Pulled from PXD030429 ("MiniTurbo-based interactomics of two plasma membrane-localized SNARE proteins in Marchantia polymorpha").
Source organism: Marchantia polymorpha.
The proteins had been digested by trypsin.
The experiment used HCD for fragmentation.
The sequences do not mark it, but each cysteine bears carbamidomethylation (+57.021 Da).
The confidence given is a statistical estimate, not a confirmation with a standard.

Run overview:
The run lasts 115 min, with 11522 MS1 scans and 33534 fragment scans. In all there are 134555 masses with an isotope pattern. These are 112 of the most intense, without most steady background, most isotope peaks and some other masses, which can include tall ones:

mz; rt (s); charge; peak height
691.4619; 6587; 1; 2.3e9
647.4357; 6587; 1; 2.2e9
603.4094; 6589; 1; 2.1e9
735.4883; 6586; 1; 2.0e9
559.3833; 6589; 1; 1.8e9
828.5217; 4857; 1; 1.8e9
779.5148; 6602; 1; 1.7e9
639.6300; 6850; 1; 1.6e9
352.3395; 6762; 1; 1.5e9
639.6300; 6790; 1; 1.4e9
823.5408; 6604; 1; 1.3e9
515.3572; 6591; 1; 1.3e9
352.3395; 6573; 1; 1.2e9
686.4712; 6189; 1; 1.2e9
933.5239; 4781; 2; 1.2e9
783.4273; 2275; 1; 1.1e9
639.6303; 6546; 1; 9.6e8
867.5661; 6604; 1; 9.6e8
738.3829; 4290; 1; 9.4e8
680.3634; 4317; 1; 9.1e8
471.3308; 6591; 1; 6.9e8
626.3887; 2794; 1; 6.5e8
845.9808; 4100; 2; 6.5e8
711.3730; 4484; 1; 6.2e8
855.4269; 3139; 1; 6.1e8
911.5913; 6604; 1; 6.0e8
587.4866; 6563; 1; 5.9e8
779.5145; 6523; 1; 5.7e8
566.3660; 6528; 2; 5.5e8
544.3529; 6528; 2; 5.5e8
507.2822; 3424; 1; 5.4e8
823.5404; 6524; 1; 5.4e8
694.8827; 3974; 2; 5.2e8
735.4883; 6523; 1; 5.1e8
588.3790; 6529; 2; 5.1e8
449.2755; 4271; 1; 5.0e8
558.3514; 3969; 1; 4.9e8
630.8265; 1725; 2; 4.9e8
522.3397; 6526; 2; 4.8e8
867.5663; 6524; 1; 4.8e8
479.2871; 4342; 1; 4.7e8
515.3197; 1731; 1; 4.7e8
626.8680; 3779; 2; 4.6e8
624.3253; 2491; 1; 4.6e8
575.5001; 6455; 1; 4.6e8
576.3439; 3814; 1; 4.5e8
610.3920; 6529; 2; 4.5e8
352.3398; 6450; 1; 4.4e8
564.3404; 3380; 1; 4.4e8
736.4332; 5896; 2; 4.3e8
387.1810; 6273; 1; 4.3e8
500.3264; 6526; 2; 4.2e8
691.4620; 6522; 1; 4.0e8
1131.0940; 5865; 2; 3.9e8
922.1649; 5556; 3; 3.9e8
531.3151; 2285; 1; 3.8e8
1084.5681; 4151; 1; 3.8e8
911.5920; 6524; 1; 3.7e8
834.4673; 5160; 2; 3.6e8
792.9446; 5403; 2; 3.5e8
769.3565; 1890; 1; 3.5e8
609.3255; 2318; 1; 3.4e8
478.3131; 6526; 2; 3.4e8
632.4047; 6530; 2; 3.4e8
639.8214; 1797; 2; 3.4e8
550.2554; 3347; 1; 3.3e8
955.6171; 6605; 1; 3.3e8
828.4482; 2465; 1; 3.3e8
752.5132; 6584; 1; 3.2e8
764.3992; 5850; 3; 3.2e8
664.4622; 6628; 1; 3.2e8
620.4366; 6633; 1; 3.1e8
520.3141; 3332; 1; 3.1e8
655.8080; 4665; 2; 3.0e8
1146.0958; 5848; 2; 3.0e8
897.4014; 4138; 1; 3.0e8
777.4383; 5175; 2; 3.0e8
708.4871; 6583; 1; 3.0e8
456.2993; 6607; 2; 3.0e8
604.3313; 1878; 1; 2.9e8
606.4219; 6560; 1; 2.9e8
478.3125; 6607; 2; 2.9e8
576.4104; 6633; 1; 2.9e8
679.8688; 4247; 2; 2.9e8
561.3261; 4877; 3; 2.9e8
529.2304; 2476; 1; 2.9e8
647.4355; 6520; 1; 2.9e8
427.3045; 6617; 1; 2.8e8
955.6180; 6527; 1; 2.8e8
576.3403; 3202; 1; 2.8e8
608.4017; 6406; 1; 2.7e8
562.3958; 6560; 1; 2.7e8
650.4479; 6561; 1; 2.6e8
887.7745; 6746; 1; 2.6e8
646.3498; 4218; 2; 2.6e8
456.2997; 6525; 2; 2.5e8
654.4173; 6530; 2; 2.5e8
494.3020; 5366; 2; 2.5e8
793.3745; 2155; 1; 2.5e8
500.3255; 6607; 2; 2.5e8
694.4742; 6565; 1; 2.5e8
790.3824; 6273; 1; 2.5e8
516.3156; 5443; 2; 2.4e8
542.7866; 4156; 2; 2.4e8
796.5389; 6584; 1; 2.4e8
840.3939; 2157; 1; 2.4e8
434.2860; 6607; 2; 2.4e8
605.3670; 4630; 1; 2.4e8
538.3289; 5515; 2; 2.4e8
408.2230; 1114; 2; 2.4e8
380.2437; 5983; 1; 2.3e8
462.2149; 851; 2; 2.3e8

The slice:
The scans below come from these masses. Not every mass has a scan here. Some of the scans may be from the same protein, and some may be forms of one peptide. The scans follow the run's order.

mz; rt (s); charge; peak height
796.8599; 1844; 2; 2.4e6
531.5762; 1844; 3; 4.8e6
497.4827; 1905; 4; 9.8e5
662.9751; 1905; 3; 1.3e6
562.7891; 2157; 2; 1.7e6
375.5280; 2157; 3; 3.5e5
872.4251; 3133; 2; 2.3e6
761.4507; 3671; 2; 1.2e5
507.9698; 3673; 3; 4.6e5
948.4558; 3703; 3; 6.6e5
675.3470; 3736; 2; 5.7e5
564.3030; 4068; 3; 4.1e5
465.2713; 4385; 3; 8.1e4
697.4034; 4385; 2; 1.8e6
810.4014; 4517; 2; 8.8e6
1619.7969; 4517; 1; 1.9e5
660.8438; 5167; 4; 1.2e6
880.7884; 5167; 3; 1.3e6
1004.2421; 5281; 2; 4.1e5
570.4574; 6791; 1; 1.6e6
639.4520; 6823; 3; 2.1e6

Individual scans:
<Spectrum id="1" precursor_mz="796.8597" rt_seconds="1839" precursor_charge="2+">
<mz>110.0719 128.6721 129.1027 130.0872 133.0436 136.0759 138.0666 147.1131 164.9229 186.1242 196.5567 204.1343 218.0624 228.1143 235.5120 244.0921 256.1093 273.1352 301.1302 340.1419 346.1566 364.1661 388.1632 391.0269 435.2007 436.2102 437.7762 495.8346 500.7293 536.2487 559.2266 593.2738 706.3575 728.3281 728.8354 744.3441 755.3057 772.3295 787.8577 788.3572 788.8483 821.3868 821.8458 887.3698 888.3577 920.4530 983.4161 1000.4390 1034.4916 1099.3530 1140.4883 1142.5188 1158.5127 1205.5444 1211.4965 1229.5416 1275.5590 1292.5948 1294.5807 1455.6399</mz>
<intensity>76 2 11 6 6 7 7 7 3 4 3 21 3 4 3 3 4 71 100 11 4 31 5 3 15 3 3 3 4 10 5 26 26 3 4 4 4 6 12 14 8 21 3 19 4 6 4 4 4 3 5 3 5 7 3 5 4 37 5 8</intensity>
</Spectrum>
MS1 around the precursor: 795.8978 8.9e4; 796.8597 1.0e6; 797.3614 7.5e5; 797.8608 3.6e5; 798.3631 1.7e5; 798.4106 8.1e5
Annotation: 110.0719 (imm. H); 129.1027 (y1-18); 130.0872 (y1-17); 133.0436 (imm. C(cam)); 136.0759 (imm. Y); 147.1131 (y1); 186.1242 (y2-18); 204.1343 (y2); 273.1352 (a2); 301.1302 (b2); 346.1566 (y3-18); 364.1661 (y3); 388.1632 (b3); 435.2007 (y4); 500.7293 (b9^2); 536.2487 (y5); 559.2266 (b5); 593.2738 (y6); 706.3575 (y7); 728.3281 (y14^2); 728.8354 (y14^2 isotope); 744.3441 (a7); 755.3057 (b7-17); 772.3295 (b7); 787.8577 (prec-18^2); 788.3572 (prec-17^2); 821.3868 (y8); 887.3698 (b8); 920.4530 (y9); 983.4161 (b9-17); 1000.4390 (b9); 1034.4916 (y10); 1140.4883 (b11-18); 1158.5127 (b11); 1205.5444 (y12); 1229.5416 (b12); 1275.5590 (y13-17); 1292.5948 (y13); 1455.6399 (y14)
Best candidate: HYSGNNVDLGTACGK
Conf.: 99%
From: Ribosomal protein eL8/eL30/eS12/Gadd45 domain-containing protein (AXG93_2528s2050, A0A176WNZ1)

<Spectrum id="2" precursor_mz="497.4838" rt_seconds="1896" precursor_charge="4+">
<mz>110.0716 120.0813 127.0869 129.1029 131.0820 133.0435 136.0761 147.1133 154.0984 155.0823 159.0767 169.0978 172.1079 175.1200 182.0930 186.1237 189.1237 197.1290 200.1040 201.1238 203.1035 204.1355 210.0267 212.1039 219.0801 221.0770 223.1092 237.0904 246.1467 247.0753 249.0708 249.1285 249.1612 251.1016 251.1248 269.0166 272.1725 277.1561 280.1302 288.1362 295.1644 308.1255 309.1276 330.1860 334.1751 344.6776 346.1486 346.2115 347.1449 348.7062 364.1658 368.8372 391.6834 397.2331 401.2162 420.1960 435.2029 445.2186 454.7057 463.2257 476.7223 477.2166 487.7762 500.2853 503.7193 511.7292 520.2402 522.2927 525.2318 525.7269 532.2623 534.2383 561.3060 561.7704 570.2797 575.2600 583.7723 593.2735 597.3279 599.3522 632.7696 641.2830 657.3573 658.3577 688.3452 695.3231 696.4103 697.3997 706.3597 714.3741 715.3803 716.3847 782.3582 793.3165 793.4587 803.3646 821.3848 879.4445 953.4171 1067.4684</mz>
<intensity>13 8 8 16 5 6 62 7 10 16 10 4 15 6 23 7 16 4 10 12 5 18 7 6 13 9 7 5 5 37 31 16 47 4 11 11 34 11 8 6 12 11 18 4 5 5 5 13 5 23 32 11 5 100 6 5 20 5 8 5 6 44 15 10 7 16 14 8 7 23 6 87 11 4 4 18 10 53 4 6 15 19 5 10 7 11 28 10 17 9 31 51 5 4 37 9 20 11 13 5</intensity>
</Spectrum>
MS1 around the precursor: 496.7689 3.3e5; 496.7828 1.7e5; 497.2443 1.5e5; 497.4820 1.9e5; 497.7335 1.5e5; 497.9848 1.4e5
Against scan 1, this peptide measures about 394.20 Da heavier. Shared peaks include scan 1's y1, y2, y3, y4, y6, y7 and y8. Shifted by that mass: scan 1's b2 to 695.3231 (b6 here), b3 to 782.3582 (b7 here), b5 to 953.4171 (b9 here).
Annotation: 110.0716 (imm. H); 129.1029 (y1-18); 131.0820 (a2); 133.0435 (imm. C(cam)); 136.0761 (imm. Y); 147.1133 (y1); 159.0767 (b2); 186.1237 (y2-18); 204.1355 (y2); 288.1362 (y6-18^2); 308.1255 (int YSG); 344.6776 (y7-18^2); 364.1658 (y3); 391.6834 (b7^2); 420.1960 (b8^2); 435.2029 (y4); 477.2166 (b9^2); 525.2318 (b10-18^2); 525.7269 (b10-17^2); 532.2623 (b5); 534.2383 (b10^2); 575.2600 (y6-18); 583.7723 (b11^2); 593.2735 (y6); 632.7696 (b12-17^2); 641.2830 (b12^2); 688.3452 (y7-18); 695.3231 (b6); 706.3597 (y7); 782.3582 (b7); 821.3848 (y8); 953.4171 (b9); 1067.4684 (b10)
Best candidate: TGVHHYSGNNVDLGTACGK
Conf.: 99%
From: Ribosomal protein eL8/eL30/eS12/Gadd45 domain-containing protein (AXG93_2528s2050, A0A176WNZ1)

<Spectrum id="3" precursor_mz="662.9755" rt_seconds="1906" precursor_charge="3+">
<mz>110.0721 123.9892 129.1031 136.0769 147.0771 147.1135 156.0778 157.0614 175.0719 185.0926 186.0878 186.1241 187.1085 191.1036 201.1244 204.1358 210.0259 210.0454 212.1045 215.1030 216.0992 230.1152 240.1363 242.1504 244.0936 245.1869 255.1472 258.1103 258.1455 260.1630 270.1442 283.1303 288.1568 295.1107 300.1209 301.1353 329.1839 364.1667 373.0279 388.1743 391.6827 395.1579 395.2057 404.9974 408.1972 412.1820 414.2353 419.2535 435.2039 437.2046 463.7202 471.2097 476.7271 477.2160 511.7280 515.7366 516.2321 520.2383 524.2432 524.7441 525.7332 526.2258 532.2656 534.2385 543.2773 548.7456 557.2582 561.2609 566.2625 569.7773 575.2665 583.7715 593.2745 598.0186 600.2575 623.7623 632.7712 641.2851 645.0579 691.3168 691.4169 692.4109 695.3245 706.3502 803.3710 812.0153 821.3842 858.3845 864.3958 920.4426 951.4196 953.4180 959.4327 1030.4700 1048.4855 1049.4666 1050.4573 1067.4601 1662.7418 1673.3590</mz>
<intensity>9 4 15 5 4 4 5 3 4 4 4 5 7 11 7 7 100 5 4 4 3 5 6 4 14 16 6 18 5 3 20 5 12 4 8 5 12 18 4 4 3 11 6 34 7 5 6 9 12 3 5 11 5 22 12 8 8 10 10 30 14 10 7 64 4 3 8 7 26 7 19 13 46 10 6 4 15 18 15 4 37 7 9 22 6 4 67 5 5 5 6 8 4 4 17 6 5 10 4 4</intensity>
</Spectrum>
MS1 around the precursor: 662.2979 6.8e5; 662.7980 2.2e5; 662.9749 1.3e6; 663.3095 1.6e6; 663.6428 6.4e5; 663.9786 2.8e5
The same neutral mass as scan 2, at another charge and at about the same time. The peaks in common include that scan's b12^2, y1, y2, y3, y4, y6, y7 and y8.
Annotation: 110.0721 (imm. H); 129.1031 (y1-18); 136.0769 (imm. Y); 147.1135 (y1); 186.1241 (y2-18); 187.1085 (y2-17); 204.1358 (y2); 212.1045 (int GTA-18); 215.1030 (int VD); 230.1152 (int GTA); 240.1363 (b3-18); 258.1455 (b3); 364.1667 (y3); 391.6827 (b7^2); 395.2057 (b4); 435.2039 (y4); 477.2160 (b9^2); 525.7332 (b10-17^2); 532.2656 (b5); 534.2385 (b10^2); 566.2625 (y11-17^2); 575.2665 (y6-18); 583.7715 (b11^2); 593.2745 (y6); 632.7712 (b12-17^2); 641.2851 (b12^2); 695.3245 (b6); 706.3502 (y7); 803.3710 (y8-18); 821.3842 (y8); 920.4426 (y9); 953.4180 (b9); 1049.4666 (b10-18); 1050.4573 (b10-17); 1067.4601 (b10)
Best candidate: TGVHHYSGNNVDLGTACGK
Conf.: 99%
From: Ribosomal protein eL8/eL30/eS12/Gadd45 domain-containing protein (AXG93_2528s2050, A0A176WNZ1)

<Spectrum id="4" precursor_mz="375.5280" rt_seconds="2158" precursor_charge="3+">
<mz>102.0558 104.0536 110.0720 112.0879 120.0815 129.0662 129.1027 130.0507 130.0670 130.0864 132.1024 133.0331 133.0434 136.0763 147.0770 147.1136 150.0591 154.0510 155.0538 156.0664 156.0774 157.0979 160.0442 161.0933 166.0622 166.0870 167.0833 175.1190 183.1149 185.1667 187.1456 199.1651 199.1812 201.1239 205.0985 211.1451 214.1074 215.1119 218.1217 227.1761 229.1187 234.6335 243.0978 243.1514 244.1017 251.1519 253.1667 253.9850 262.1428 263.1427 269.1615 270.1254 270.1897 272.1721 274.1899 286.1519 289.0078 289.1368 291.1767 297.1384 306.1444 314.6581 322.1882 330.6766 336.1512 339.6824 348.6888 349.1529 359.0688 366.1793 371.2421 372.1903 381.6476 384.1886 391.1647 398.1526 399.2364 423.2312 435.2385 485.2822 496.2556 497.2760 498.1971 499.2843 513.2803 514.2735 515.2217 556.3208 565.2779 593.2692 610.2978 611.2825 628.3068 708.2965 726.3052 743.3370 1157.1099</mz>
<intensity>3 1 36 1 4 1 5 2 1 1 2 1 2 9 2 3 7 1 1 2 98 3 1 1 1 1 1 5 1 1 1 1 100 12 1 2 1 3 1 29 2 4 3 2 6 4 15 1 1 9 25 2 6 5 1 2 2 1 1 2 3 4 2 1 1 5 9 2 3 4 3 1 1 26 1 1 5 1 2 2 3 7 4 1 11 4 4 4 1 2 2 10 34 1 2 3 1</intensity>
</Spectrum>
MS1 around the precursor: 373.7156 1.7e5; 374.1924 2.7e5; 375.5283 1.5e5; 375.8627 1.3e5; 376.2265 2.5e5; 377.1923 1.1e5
Annotation: 102.0558 (imm. E); 110.0720 (imm. H); 112.0879 (imm. R-17); 156.0774 (y1); 201.1239 (int DL-28); 229.1187 (int DL); 251.1519 (y2-18); 253.1667 (b2-17); 269.1615 (y2); 270.1897 (b2); 286.1519 (int RE); 306.1444 (b5-17^2); 314.6581 (b5^2); 366.1793 (y3-18); 371.2421 (a3); 384.1886 (y3); 399.2364 (b3); 485.2822 (a4); 496.2556 (b4-17); 497.2760 (y4); 513.2803 (b4); 515.2217 (int REND); 610.2978 (b5-18); 611.2825 (b5-17); 628.3068 (b5)
Best candidate: LRENDLDIH
Conf.: 99%
From: MPN domain-containing protein (AXG93_2930s1010, A0A176VQB3)

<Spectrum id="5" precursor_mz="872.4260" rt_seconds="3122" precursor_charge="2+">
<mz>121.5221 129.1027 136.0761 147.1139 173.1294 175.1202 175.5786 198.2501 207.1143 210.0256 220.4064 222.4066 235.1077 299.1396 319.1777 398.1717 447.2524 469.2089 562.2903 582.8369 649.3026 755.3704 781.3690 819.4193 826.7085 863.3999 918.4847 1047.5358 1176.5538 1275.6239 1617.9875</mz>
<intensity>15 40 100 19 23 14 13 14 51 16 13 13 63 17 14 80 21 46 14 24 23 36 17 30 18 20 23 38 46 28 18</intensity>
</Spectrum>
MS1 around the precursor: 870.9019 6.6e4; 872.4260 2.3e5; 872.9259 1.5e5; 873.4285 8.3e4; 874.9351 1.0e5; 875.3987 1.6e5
Annotation: 129.1027 (y1-18); 136.0761 (imm. Y); 147.1139 (y1); 207.1143 (a2); 235.1077 (b2); 398.1717 (b3); 447.2524 (y4); 469.2089 (b4); 562.2903 (y5); 649.3026 (b11^2); 755.3704 (y13^2); 819.4193 (y7); 918.4847 (y8); 1047.5358 (y9); 1176.5538 (y10); 1275.6239 (y11)
Best candidate: AYYAVEEVKEDATQK
Conf.: 99%
From: MPN domain-containing protein (AXG93_2930s1010, A0A176VQB3)

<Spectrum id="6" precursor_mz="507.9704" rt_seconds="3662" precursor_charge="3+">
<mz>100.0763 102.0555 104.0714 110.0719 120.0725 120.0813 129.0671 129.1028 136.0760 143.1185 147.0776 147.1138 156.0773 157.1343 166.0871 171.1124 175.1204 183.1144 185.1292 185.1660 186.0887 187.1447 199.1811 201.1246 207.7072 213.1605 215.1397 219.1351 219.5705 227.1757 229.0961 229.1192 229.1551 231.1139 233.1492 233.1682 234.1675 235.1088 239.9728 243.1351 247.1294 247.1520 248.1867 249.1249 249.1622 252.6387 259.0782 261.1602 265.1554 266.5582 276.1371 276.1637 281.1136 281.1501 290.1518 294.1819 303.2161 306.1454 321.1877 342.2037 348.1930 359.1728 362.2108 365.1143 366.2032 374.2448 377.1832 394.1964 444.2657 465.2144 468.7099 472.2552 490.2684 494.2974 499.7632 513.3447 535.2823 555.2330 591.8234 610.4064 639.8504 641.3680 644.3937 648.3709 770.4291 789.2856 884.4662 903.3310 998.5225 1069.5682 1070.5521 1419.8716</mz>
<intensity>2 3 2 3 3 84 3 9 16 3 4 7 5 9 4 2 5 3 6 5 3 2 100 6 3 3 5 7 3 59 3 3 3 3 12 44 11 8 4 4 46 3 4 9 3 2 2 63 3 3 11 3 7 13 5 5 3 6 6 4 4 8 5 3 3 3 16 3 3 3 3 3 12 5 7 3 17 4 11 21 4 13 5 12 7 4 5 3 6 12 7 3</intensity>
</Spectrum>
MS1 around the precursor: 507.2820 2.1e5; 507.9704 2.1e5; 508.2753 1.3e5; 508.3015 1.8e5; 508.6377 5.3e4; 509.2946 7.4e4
Annotation: 129.1028 (y1-18); 147.1138 (y1); 199.1811 (a2); 227.1757 (b2); 303.2161 (y2); 499.7632 (y8^2); 513.3447 (y4); 535.2823 (y9^2); 591.8234 (y10^2); 610.4064 (y5); 639.8504 (y11-17^2); 648.3709 (y11^2); 770.4291 (y6); 884.4662 (y7); 998.5225 (y8); 1069.5682 (y9)
Best candidate: LIIIANNCPPLRK
Conf.: 99%
From: Ribosomal protein eL8/eL30/eS12/Gadd45 domain-containing protein (AXG93_2528s2050, A0A176WNZ1)

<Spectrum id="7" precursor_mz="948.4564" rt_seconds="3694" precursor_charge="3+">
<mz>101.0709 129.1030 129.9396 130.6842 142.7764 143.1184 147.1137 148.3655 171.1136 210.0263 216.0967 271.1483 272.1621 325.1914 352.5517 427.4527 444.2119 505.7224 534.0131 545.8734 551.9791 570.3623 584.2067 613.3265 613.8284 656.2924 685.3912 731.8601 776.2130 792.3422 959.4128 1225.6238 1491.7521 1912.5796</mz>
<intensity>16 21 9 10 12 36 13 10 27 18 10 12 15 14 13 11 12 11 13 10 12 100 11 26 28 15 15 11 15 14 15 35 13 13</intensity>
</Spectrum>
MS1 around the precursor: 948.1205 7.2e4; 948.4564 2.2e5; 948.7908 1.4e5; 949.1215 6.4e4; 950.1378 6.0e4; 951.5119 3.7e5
Annotation: 101.0709 (imm. Q); 129.1030 (y1-18); 143.1184 (a2); 147.1137 (y1); 171.1136 (b2); 272.1621 (b3); 325.1914 (int PGGL); 444.2119 (int SDQI); 570.3623 (y6); 613.3265 (y12^2); 613.8284 (y12^2 isotope); 656.2924 (int PSDQID); 685.3912 (y7)
Best candidate: VATSDGQNLDRGSNSDPSDQIDPGGLVK picked at isotope +1
Conf.: 55%
From: DNA-repair protein Xrcc1 N-terminal domain-containing protein (Mp_5g13240, A0AAF6BHW3), if the peptide is right

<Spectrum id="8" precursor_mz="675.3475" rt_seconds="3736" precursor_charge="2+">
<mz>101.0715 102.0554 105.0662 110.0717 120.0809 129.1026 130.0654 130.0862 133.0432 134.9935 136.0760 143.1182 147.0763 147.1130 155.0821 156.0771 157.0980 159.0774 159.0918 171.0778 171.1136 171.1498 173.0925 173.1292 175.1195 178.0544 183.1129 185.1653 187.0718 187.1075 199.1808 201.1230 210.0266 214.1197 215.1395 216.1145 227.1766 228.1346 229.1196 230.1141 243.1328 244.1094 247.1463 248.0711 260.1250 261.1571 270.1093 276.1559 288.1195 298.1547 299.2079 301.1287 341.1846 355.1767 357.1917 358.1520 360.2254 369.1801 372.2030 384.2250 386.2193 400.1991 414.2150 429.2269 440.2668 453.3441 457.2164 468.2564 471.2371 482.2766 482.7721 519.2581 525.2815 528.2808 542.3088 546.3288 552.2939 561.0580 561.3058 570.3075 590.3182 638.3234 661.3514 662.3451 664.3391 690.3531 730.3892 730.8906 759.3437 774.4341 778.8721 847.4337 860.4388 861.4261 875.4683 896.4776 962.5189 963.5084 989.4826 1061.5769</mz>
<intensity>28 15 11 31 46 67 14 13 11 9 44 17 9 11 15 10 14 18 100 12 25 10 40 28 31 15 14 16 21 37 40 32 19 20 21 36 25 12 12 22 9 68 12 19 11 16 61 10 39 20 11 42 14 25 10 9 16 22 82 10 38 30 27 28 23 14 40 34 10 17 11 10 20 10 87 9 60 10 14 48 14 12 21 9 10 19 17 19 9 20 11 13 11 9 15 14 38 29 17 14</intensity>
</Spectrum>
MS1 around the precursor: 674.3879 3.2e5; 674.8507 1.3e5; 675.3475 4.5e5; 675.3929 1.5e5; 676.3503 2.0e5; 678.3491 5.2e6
Annotation: 102.0554 (imm. E); 129.1026 (y1-18); 130.0862 (y1-17); 147.1130 (y1); 159.0774 (a2); 187.0718 (b2); 187.1075 (y2-17); 260.1250 (a3); 261.1571 (y3); 270.1093 (b3-18); 288.1195 (b3); 360.2254 (y4); 369.1801 (b4-18); 590.3182 (y6); 661.3514 (y7); 774.4341 (y8); 860.4388 (b9); 962.5189 (y10); 989.4826 (b10); 1061.5769 (y11)
Best candidate: DATVSTLATEVGGK picked at isotope +1
Conf.: 90%
From: MPN domain-containing protein (AXG93_2930s1010, A0A176VQB3)

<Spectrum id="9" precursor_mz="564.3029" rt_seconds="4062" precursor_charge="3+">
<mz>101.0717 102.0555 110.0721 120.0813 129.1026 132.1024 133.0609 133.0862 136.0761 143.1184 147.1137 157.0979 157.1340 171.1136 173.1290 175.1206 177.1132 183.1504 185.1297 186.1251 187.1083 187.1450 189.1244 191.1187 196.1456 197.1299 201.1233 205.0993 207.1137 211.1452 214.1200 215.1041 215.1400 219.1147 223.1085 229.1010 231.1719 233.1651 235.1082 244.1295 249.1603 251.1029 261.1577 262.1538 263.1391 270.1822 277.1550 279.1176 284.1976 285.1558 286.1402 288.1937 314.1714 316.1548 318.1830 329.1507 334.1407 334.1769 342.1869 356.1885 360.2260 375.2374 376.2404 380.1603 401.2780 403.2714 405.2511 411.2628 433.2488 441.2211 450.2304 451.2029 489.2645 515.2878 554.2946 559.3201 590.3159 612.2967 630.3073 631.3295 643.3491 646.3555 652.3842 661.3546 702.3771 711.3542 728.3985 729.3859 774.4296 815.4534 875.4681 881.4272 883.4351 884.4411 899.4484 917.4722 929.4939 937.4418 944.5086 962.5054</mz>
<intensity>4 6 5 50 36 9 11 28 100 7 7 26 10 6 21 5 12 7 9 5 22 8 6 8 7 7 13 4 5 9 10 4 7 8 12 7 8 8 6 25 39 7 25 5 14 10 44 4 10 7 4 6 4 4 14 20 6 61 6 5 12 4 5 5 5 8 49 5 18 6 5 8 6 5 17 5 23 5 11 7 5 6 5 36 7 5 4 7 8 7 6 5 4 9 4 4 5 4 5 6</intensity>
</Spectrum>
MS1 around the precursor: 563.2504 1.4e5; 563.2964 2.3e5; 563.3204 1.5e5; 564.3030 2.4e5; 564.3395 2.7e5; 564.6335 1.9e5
Annotation: 102.0555 (imm. E); 129.1026 (y1-18); 147.1137 (y1); 186.1251 (y2-18); 187.1083 (a2); 215.1041 (b2); 244.1295 (y3-17); 261.1577 (y3); 356.1885 (b7-18^2); 360.2260 (y4); 450.2304 (b9-18^2); 489.2645 (y5); 590.3159 (y6); 612.2967 (b6-18); 630.3073 (b6); 643.3491 (y7-18); 661.3546 (y7); 711.3542 (b7-18); 729.3859 (b7); 774.4296 (y8); 875.4681 (y9); 899.4484 (b9-18); 917.4722 (b9); 944.5086 (y10-18); 962.5054 (y10)
Best candidate: DVKDATVSTLATEVGGK
Conf.: 99%
From: MPN domain-containing protein (AXG93_2930s1010, A0A176VQB3)

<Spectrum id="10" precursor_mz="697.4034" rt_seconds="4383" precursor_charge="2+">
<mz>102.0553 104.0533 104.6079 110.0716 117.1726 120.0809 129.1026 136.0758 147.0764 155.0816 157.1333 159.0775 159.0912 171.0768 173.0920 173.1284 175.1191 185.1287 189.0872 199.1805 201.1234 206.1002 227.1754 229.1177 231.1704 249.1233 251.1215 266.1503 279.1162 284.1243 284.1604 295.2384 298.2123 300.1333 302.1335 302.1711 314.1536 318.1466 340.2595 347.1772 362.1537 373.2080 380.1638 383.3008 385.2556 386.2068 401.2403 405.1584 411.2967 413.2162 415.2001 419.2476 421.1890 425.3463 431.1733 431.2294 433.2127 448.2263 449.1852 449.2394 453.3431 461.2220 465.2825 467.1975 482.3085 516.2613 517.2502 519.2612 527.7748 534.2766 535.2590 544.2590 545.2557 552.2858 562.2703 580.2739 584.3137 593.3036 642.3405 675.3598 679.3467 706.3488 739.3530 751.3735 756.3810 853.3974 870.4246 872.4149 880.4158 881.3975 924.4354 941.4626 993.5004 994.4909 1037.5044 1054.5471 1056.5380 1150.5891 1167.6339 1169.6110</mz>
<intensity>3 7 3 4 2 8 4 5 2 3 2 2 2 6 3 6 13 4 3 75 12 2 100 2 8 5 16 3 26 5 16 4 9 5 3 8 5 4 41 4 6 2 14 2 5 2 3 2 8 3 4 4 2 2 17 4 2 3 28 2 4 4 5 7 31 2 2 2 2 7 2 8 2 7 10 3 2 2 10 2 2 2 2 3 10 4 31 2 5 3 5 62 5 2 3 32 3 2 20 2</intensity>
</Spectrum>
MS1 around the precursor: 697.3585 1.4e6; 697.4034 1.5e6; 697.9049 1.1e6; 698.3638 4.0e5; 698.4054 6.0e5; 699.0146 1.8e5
Against scan 6, the neutral mass is about 128.10 Da lighter. Recurring here: scan 6's b2. Moved by the same mass: scan 6's y2 to 175.1191 (y1 here), y4 to 385.2556 (y3 here), y5 to 482.3085 (y4 here), y6 to 642.3405 (y5 here), y7 to 756.3810 (y6 here).
Annotation: 157.1333 (int IA-28); 175.1191 (y1); 185.1287 (int IA); 199.1805 (a2); 227.1754 (b2); 298.2123 (int IIA); 340.2595 (b3); 385.2556 (y3); 411.2967 (int IIIA); 413.2162 (int IANN); 425.3463 (a4); 453.3431 (b4); 465.2825 (y4-17); 482.3085 (y4); 519.2612 (y9-17^2); 527.7748 (y9^2); 584.3137 (y10^2); 642.3405 (y5); 739.3530 (y6-17); 756.3810 (y6); 853.3974 (y7-17); 870.4246 (y7); 924.4354 (y8-17); 941.4626 (y8); 1054.5471 (y9); 1167.6339 (y10)
Best candidate: LIIIANNCPPLR
Conf.: 99%
From: Ribosomal protein eL8/eL30/eS12/Gadd45 domain-containing protein (AXG93_2528s2050, A0A176WNZ1)

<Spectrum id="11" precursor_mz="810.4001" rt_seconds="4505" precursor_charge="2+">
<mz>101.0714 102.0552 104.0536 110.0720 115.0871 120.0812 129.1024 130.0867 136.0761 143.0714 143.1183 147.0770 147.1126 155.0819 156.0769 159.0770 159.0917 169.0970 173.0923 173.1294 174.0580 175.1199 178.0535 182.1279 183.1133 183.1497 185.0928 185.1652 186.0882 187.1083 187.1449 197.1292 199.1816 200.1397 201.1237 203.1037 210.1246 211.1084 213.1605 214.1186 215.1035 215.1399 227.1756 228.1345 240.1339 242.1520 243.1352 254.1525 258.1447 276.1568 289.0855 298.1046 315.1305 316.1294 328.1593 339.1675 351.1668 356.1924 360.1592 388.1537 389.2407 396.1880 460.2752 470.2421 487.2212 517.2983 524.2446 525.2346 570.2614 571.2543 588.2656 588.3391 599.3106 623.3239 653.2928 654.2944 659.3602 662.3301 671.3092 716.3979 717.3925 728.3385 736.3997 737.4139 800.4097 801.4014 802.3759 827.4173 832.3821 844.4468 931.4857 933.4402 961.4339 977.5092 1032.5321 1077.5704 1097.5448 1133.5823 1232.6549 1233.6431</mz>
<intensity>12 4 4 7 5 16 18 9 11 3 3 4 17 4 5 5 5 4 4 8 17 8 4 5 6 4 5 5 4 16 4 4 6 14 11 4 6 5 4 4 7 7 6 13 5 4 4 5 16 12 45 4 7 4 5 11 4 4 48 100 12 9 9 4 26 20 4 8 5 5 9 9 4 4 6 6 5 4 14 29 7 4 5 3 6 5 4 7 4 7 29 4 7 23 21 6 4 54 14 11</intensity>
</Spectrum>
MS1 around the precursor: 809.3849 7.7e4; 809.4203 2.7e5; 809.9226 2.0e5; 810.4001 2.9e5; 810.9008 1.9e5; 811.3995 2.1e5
Annotation: 101.0714 (imm. Q); 102.0552 (imm. E); 104.0536 (imm. M); 129.1024 (y1-18); 130.0867 (y1-17); 147.1126 (y1); 173.1294 (int VT-28); 174.0580 (b1); 183.1133 (int VT-18); 185.0928 (int TT-18); 186.0882 (int QG); 187.1083 (int DV-28); 201.1237 (int VT); 203.1037 (int TT); 215.1035 (int DV); 215.1399 (int IE-28); 242.1520 (int GAI); 243.1352 (int IE); 258.1447 (y2-18); 276.1568 (y2); 289.0855 (b2); 328.1593 (int QGAA); 360.1592 (a3); 388.1537 (b3); 389.2407 (y3); 460.2752 (y4); 487.2212 (b4); 517.2983 (y5); 570.2614 (b5-18); 588.2656 (b5); 588.3391 (y6); 671.3092 (b6-18); 716.3979 (y8); 801.4014 (prec-18^2); 827.4173 (y9-17); 844.4468 (y9); 931.4857 (y10); 933.4402 (a9); 961.4339 (b9); 1032.5321 (y11); 1133.5823 (y12); 1232.6549 (y13)
Best candidate: [Acetyl]-MDVVTTSQGAAGAIEK
Conf.: 99%
From: MPN domain-containing protein (AXG93_2930s1010, A0A176VQB3)

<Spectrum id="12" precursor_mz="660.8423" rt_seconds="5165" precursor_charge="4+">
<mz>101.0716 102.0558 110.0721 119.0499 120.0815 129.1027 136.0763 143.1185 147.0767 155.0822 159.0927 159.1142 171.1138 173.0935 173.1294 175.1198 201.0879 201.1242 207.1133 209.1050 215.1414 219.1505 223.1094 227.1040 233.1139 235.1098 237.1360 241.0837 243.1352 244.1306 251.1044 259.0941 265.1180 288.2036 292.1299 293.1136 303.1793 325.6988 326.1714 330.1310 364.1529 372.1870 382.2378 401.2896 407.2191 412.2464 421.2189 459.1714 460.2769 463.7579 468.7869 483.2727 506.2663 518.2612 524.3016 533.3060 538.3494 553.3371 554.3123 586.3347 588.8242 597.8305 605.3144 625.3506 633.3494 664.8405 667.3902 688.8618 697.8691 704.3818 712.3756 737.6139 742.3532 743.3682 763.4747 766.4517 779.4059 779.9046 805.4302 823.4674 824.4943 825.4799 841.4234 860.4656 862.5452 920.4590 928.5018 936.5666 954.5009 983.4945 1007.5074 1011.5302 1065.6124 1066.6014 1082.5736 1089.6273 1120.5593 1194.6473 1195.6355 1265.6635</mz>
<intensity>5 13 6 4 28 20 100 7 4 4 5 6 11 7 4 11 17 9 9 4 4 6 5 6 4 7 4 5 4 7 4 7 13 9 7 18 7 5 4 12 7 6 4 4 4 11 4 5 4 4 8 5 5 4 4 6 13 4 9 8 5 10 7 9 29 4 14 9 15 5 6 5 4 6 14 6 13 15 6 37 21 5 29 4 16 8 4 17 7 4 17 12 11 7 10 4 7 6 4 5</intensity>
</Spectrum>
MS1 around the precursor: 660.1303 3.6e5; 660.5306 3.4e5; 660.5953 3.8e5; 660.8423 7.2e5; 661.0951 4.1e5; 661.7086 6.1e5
Annotation: 102.0558 (imm. E); 110.0721 (imm. H); 120.0815 (imm. F); 136.0763 (imm. Y); 143.1185 (int IG-28); 171.1138 (int IG); 173.0935 (int EA-28); 175.1198 (y1); 201.0879 (int EA); 207.1133 (int AY-28); 209.1050 (int HA); 215.1414 (int EI-28); 219.1505 (a2); 235.1098 (int AY); 237.1360 (int VH); 241.0837 (int EE-18); 243.1352 (int EI); 259.0941 (int EE); 265.1180 (int YE-28); 288.2036 (y2); 292.1299 (int GAY); 293.1136 (int YE); 330.1310 (int EAE); 364.1529 (int AYE); 401.2896 (y3); 412.2464 (y7^2); 421.2189 (b8^2); 459.1714 (int EAEE); 460.2769 (y8-17^2); 468.7869 (y8^2); 483.2727 (b4); 506.2663 (b10^2); 524.3016 (y9-18^2); 533.3060 (y9^2); 538.3494 (y4); 554.3123 (b5); 588.8242 (y10-18^2); 597.8305 (y10^2); 625.3506 (b6); 633.3494 (y11^2); 667.3902 (y5); 688.8618 (y12-18^2); 697.8691 (y12^2); 712.3756 (b7); 766.4517 (y6); 779.4059 (y13^2); 779.9046 (y13^2 isotope); 841.4234 (b8); 936.5666 (y8); 954.5009 (b9); 1011.5302 (b10); 1065.6124 (y9); 1082.5736 (b11); 1194.6473 (y10)
Best candidate: VFVHAASEIGAYEAEEIGVEHLLR picked at isotope +1
Conf.: 99%
From: MPN domain-containing protein (AXG93_2930s1010, A0A176VQB3)

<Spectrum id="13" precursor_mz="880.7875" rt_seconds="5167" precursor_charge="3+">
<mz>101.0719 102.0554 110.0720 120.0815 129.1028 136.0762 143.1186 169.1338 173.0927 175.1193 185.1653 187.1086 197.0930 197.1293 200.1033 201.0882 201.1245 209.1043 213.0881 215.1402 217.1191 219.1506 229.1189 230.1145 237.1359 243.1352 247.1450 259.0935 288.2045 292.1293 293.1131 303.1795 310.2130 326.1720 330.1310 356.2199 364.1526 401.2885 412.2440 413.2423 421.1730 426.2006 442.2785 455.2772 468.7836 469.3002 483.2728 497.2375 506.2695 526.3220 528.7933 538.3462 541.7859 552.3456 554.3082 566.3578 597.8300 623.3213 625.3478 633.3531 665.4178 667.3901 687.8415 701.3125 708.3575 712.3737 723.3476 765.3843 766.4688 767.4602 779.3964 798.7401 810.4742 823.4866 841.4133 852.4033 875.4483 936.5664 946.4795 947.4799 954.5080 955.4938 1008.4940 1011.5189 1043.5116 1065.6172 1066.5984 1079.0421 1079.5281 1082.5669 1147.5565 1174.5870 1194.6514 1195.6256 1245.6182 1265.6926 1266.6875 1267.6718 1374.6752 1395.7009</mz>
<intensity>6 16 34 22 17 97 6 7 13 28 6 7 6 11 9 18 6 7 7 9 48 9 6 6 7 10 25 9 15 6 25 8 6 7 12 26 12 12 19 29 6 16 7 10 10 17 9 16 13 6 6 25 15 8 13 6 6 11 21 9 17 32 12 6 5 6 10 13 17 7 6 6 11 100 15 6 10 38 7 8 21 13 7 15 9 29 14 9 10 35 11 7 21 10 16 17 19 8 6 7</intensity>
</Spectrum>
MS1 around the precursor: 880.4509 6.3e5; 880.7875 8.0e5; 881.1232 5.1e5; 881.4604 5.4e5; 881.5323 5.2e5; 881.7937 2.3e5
Annotation: 102.0554 (imm. E); 110.0720 (imm. H); 120.0815 (imm. F); 136.0762 (imm. Y); 173.0927 (int EA-28); 175.1193 (y1); 201.0882 (int EA); 201.1245 (int VE-28); 209.1043 (int HA); 215.1402 (int EI-28); 219.1506 (a2); 229.1189 (int VE); 230.1145 (int AAS); 237.1359 (int VH); 243.1352 (int EI); 247.1450 (b2); 259.0935 (int EE); 288.2045 (y2); 292.1293 (int GAY); 293.1131 (int YE); 330.1310 (int EAE); 364.1526 (int AYE); 401.2885 (y3); 412.2440 (y7^2); 421.1730 (int GAYE); 455.2772 (a4); 468.7836 (y8^2); 483.2728 (b4); 506.2695 (b10^2); 538.3462 (y4); 541.7859 (b11^2); 554.3082 (b5); 597.8300 (y10^2); 623.3213 (b12^2); 625.3478 (b6); 633.3531 (y11^2); 667.3901 (y5); 687.8415 (b13^2); 712.3737 (b7); 723.3476 (b14^2); 765.3843 (y21^3); 766.4688 (y6); 779.3964 (y13^2); 823.4866 (y7); 841.4133 (b8); 852.4033 (b16^2); 936.5664 (y8); 954.5080 (b9); 955.4938 (y17-18^2); 1011.5189 (b10); 1043.5116 (y19^2); 1065.6172 (y9); 1079.0421 (y20^2); 1082.5669 (b11); 1194.6514 (y10); 1245.6182 (b12); 1265.6926 (y11); 1266.6875 (y11 isotope); 1374.6752 (b13)
Best candidate: VFVHAASEIGAYEAEEIGVEHLLR picked at isotope +1
Conf.: 99%
From: MPN domain-containing protein (AXG93_2930s1010, A0A176VQB3)

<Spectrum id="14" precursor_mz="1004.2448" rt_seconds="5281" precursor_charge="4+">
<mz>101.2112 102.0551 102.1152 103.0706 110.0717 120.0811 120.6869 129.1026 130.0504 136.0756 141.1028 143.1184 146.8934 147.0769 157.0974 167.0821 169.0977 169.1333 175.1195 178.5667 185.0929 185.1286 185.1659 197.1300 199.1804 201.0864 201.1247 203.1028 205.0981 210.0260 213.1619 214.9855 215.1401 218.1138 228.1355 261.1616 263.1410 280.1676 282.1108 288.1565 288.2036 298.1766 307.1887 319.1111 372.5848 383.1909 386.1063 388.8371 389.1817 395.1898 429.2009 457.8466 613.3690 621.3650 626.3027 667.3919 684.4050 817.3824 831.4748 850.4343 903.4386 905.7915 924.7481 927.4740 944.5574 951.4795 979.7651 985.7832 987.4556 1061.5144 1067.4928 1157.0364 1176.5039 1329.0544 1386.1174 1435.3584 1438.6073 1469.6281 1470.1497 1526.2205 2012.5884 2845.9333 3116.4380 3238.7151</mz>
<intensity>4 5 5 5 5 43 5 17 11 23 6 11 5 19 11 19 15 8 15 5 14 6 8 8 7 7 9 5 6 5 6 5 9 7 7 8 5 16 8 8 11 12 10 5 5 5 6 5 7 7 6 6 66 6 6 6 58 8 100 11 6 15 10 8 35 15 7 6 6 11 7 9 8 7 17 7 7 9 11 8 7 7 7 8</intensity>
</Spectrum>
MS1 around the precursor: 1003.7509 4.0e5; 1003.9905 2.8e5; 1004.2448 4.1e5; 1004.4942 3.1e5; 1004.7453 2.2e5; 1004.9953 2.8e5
Annotation: 102.0551 (imm. E); 120.0811 (imm. F); 141.1028 (int AP-28); 157.0974 (int PS-28); 167.0821 (int PS-18); 169.0977 (int AP); 169.1333 (int PV-28); 175.1195 (y1); 185.0929 (int PS); 197.1300 (int PV); 201.1247 (int SL); 203.1028 (int TT); 205.0981 (b2); 215.1401 (int IT); 261.1616 (int LF); 280.1676 (int PSL-18); 288.2036 (y2); 298.1766 (int PSL); 307.1887 (y5^2); 389.1817 (b4-18); 613.3690 (y5); 621.3650 (y11^2); 684.4050 (y6); 831.4748 (y7); 944.5574 (y8); 985.7832 (b29^3); 1157.0364 (b23^2); 1386.1174 (b27^2)
Best candidate: FGTTEDEGTSKGEVSADGITKSDLTEDPSLLFAPVELR picked at isotope +2
Conf.: 90%
From: DNA-repair protein Xrcc1 N-terminal domain-containing protein (Mp_5g13240, A0AAF6BHW3)

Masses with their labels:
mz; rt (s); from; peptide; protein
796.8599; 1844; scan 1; HYSGNNVDLGTACGK; Ribosomal protein eL8/eL30/eS12/Gadd45 domain-containing protein (A0A176WNZ1)
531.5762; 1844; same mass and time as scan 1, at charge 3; HYSGNNVDLGTACGK; Ribosomal protein eL8/eL30/eS12/Gadd45 domain-containing protein (A0A176WNZ1)
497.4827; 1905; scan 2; TGVHHYSGNNVDLGTACGK; Ribosomal protein eL8/eL30/eS12/Gadd45 domain-containing protein (A0A176WNZ1)
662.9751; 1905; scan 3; TGVHHYSGNNVDLGTACGK; Ribosomal protein eL8/eL30/eS12/Gadd45 domain-containing protein (A0A176WNZ1)
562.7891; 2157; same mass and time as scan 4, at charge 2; LRENDLDIH; MPN domain-containing protein (A0A176VQB3)
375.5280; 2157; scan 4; LRENDLDIH; MPN domain-containing protein (A0A176VQB3)
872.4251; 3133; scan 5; AYYAVEEVKEDATQK; MPN domain-containing protein (A0A176VQB3)
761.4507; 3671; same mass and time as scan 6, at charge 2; LIIIANNCPPLRK; Ribosomal protein eL8/eL30/eS12/Gadd45 domain-containing protein (A0A176WNZ1)
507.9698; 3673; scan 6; LIIIANNCPPLRK; Ribosomal protein eL8/eL30/eS12/Gadd45 domain-containing protein (A0A176WNZ1)
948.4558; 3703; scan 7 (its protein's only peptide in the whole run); VATSDGQNLDRGSNSDPSDQIDPGGLVK picked at isotope +1 (uncertain); DNA-repair protein Xrcc1 N-terminal domain-containing protein (A0AAF6BHW3), if the peptide is right (rests on one peptide)
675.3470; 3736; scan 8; DATVSTLATEVGGK picked at isotope +1; MPN domain-containing protein (A0A176VQB3)
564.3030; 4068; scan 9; DVKDATVSTLATEVGGK; MPN domain-containing protein (A0A176VQB3)
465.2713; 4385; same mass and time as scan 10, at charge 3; LIIIANNCPPLR; Ribosomal protein eL8/eL30/eS12/Gadd45 domain-containing protein (A0A176WNZ1)
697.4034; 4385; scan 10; LIIIANNCPPLR; Ribosomal protein eL8/eL30/eS12/Gadd45 domain-containing protein (A0A176WNZ1)
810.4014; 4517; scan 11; [Acetyl]-MDVVTTSQGAAGAIEK; MPN domain-containing protein (A0A176VQB3)
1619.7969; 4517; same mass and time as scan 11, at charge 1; [Acetyl]-MDVVTTSQGAAGAIEK; MPN domain-containing protein (A0A176VQB3)
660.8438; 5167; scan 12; VFVHAASEIGAYEAEEIGVEHLLR picked at isotope +1; MPN domain-containing protein (A0A176VQB3)
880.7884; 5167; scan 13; VFVHAASEIGAYEAEEIGVEHLLR picked at isotope +1; MPN domain-containing protein (A0A176VQB3)
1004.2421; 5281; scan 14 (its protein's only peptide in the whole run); FGTTEDEGTSKGEVSADGITKSDLTEDPSLLFAPVELR picked at isotope +2; DNA-repair protein Xrcc1 N-terminal domain-containing protein (A0AAF6BHW3) (rests on one peptide)
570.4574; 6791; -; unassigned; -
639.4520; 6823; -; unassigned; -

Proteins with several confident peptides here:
- Scans 1, 2, 3, 6 and 10: 4 peptides of Ribosomal protein eL8/eL30/eS12/Gadd45 domain-containing protein (AXG93_2528s2050, A0A176WNZ1). These scans cover residues 45-57 and 69-87 of its 111 residues.
- Scans 4, 5, 8, 9, 11, 12 and 13: 6 peptides of MPN domain-containing protein (AXG93_2930s1010, A0A176VQB3). These scans cover residues 1-16, 108-116, 144-158 and 162-202 of its 313 residues.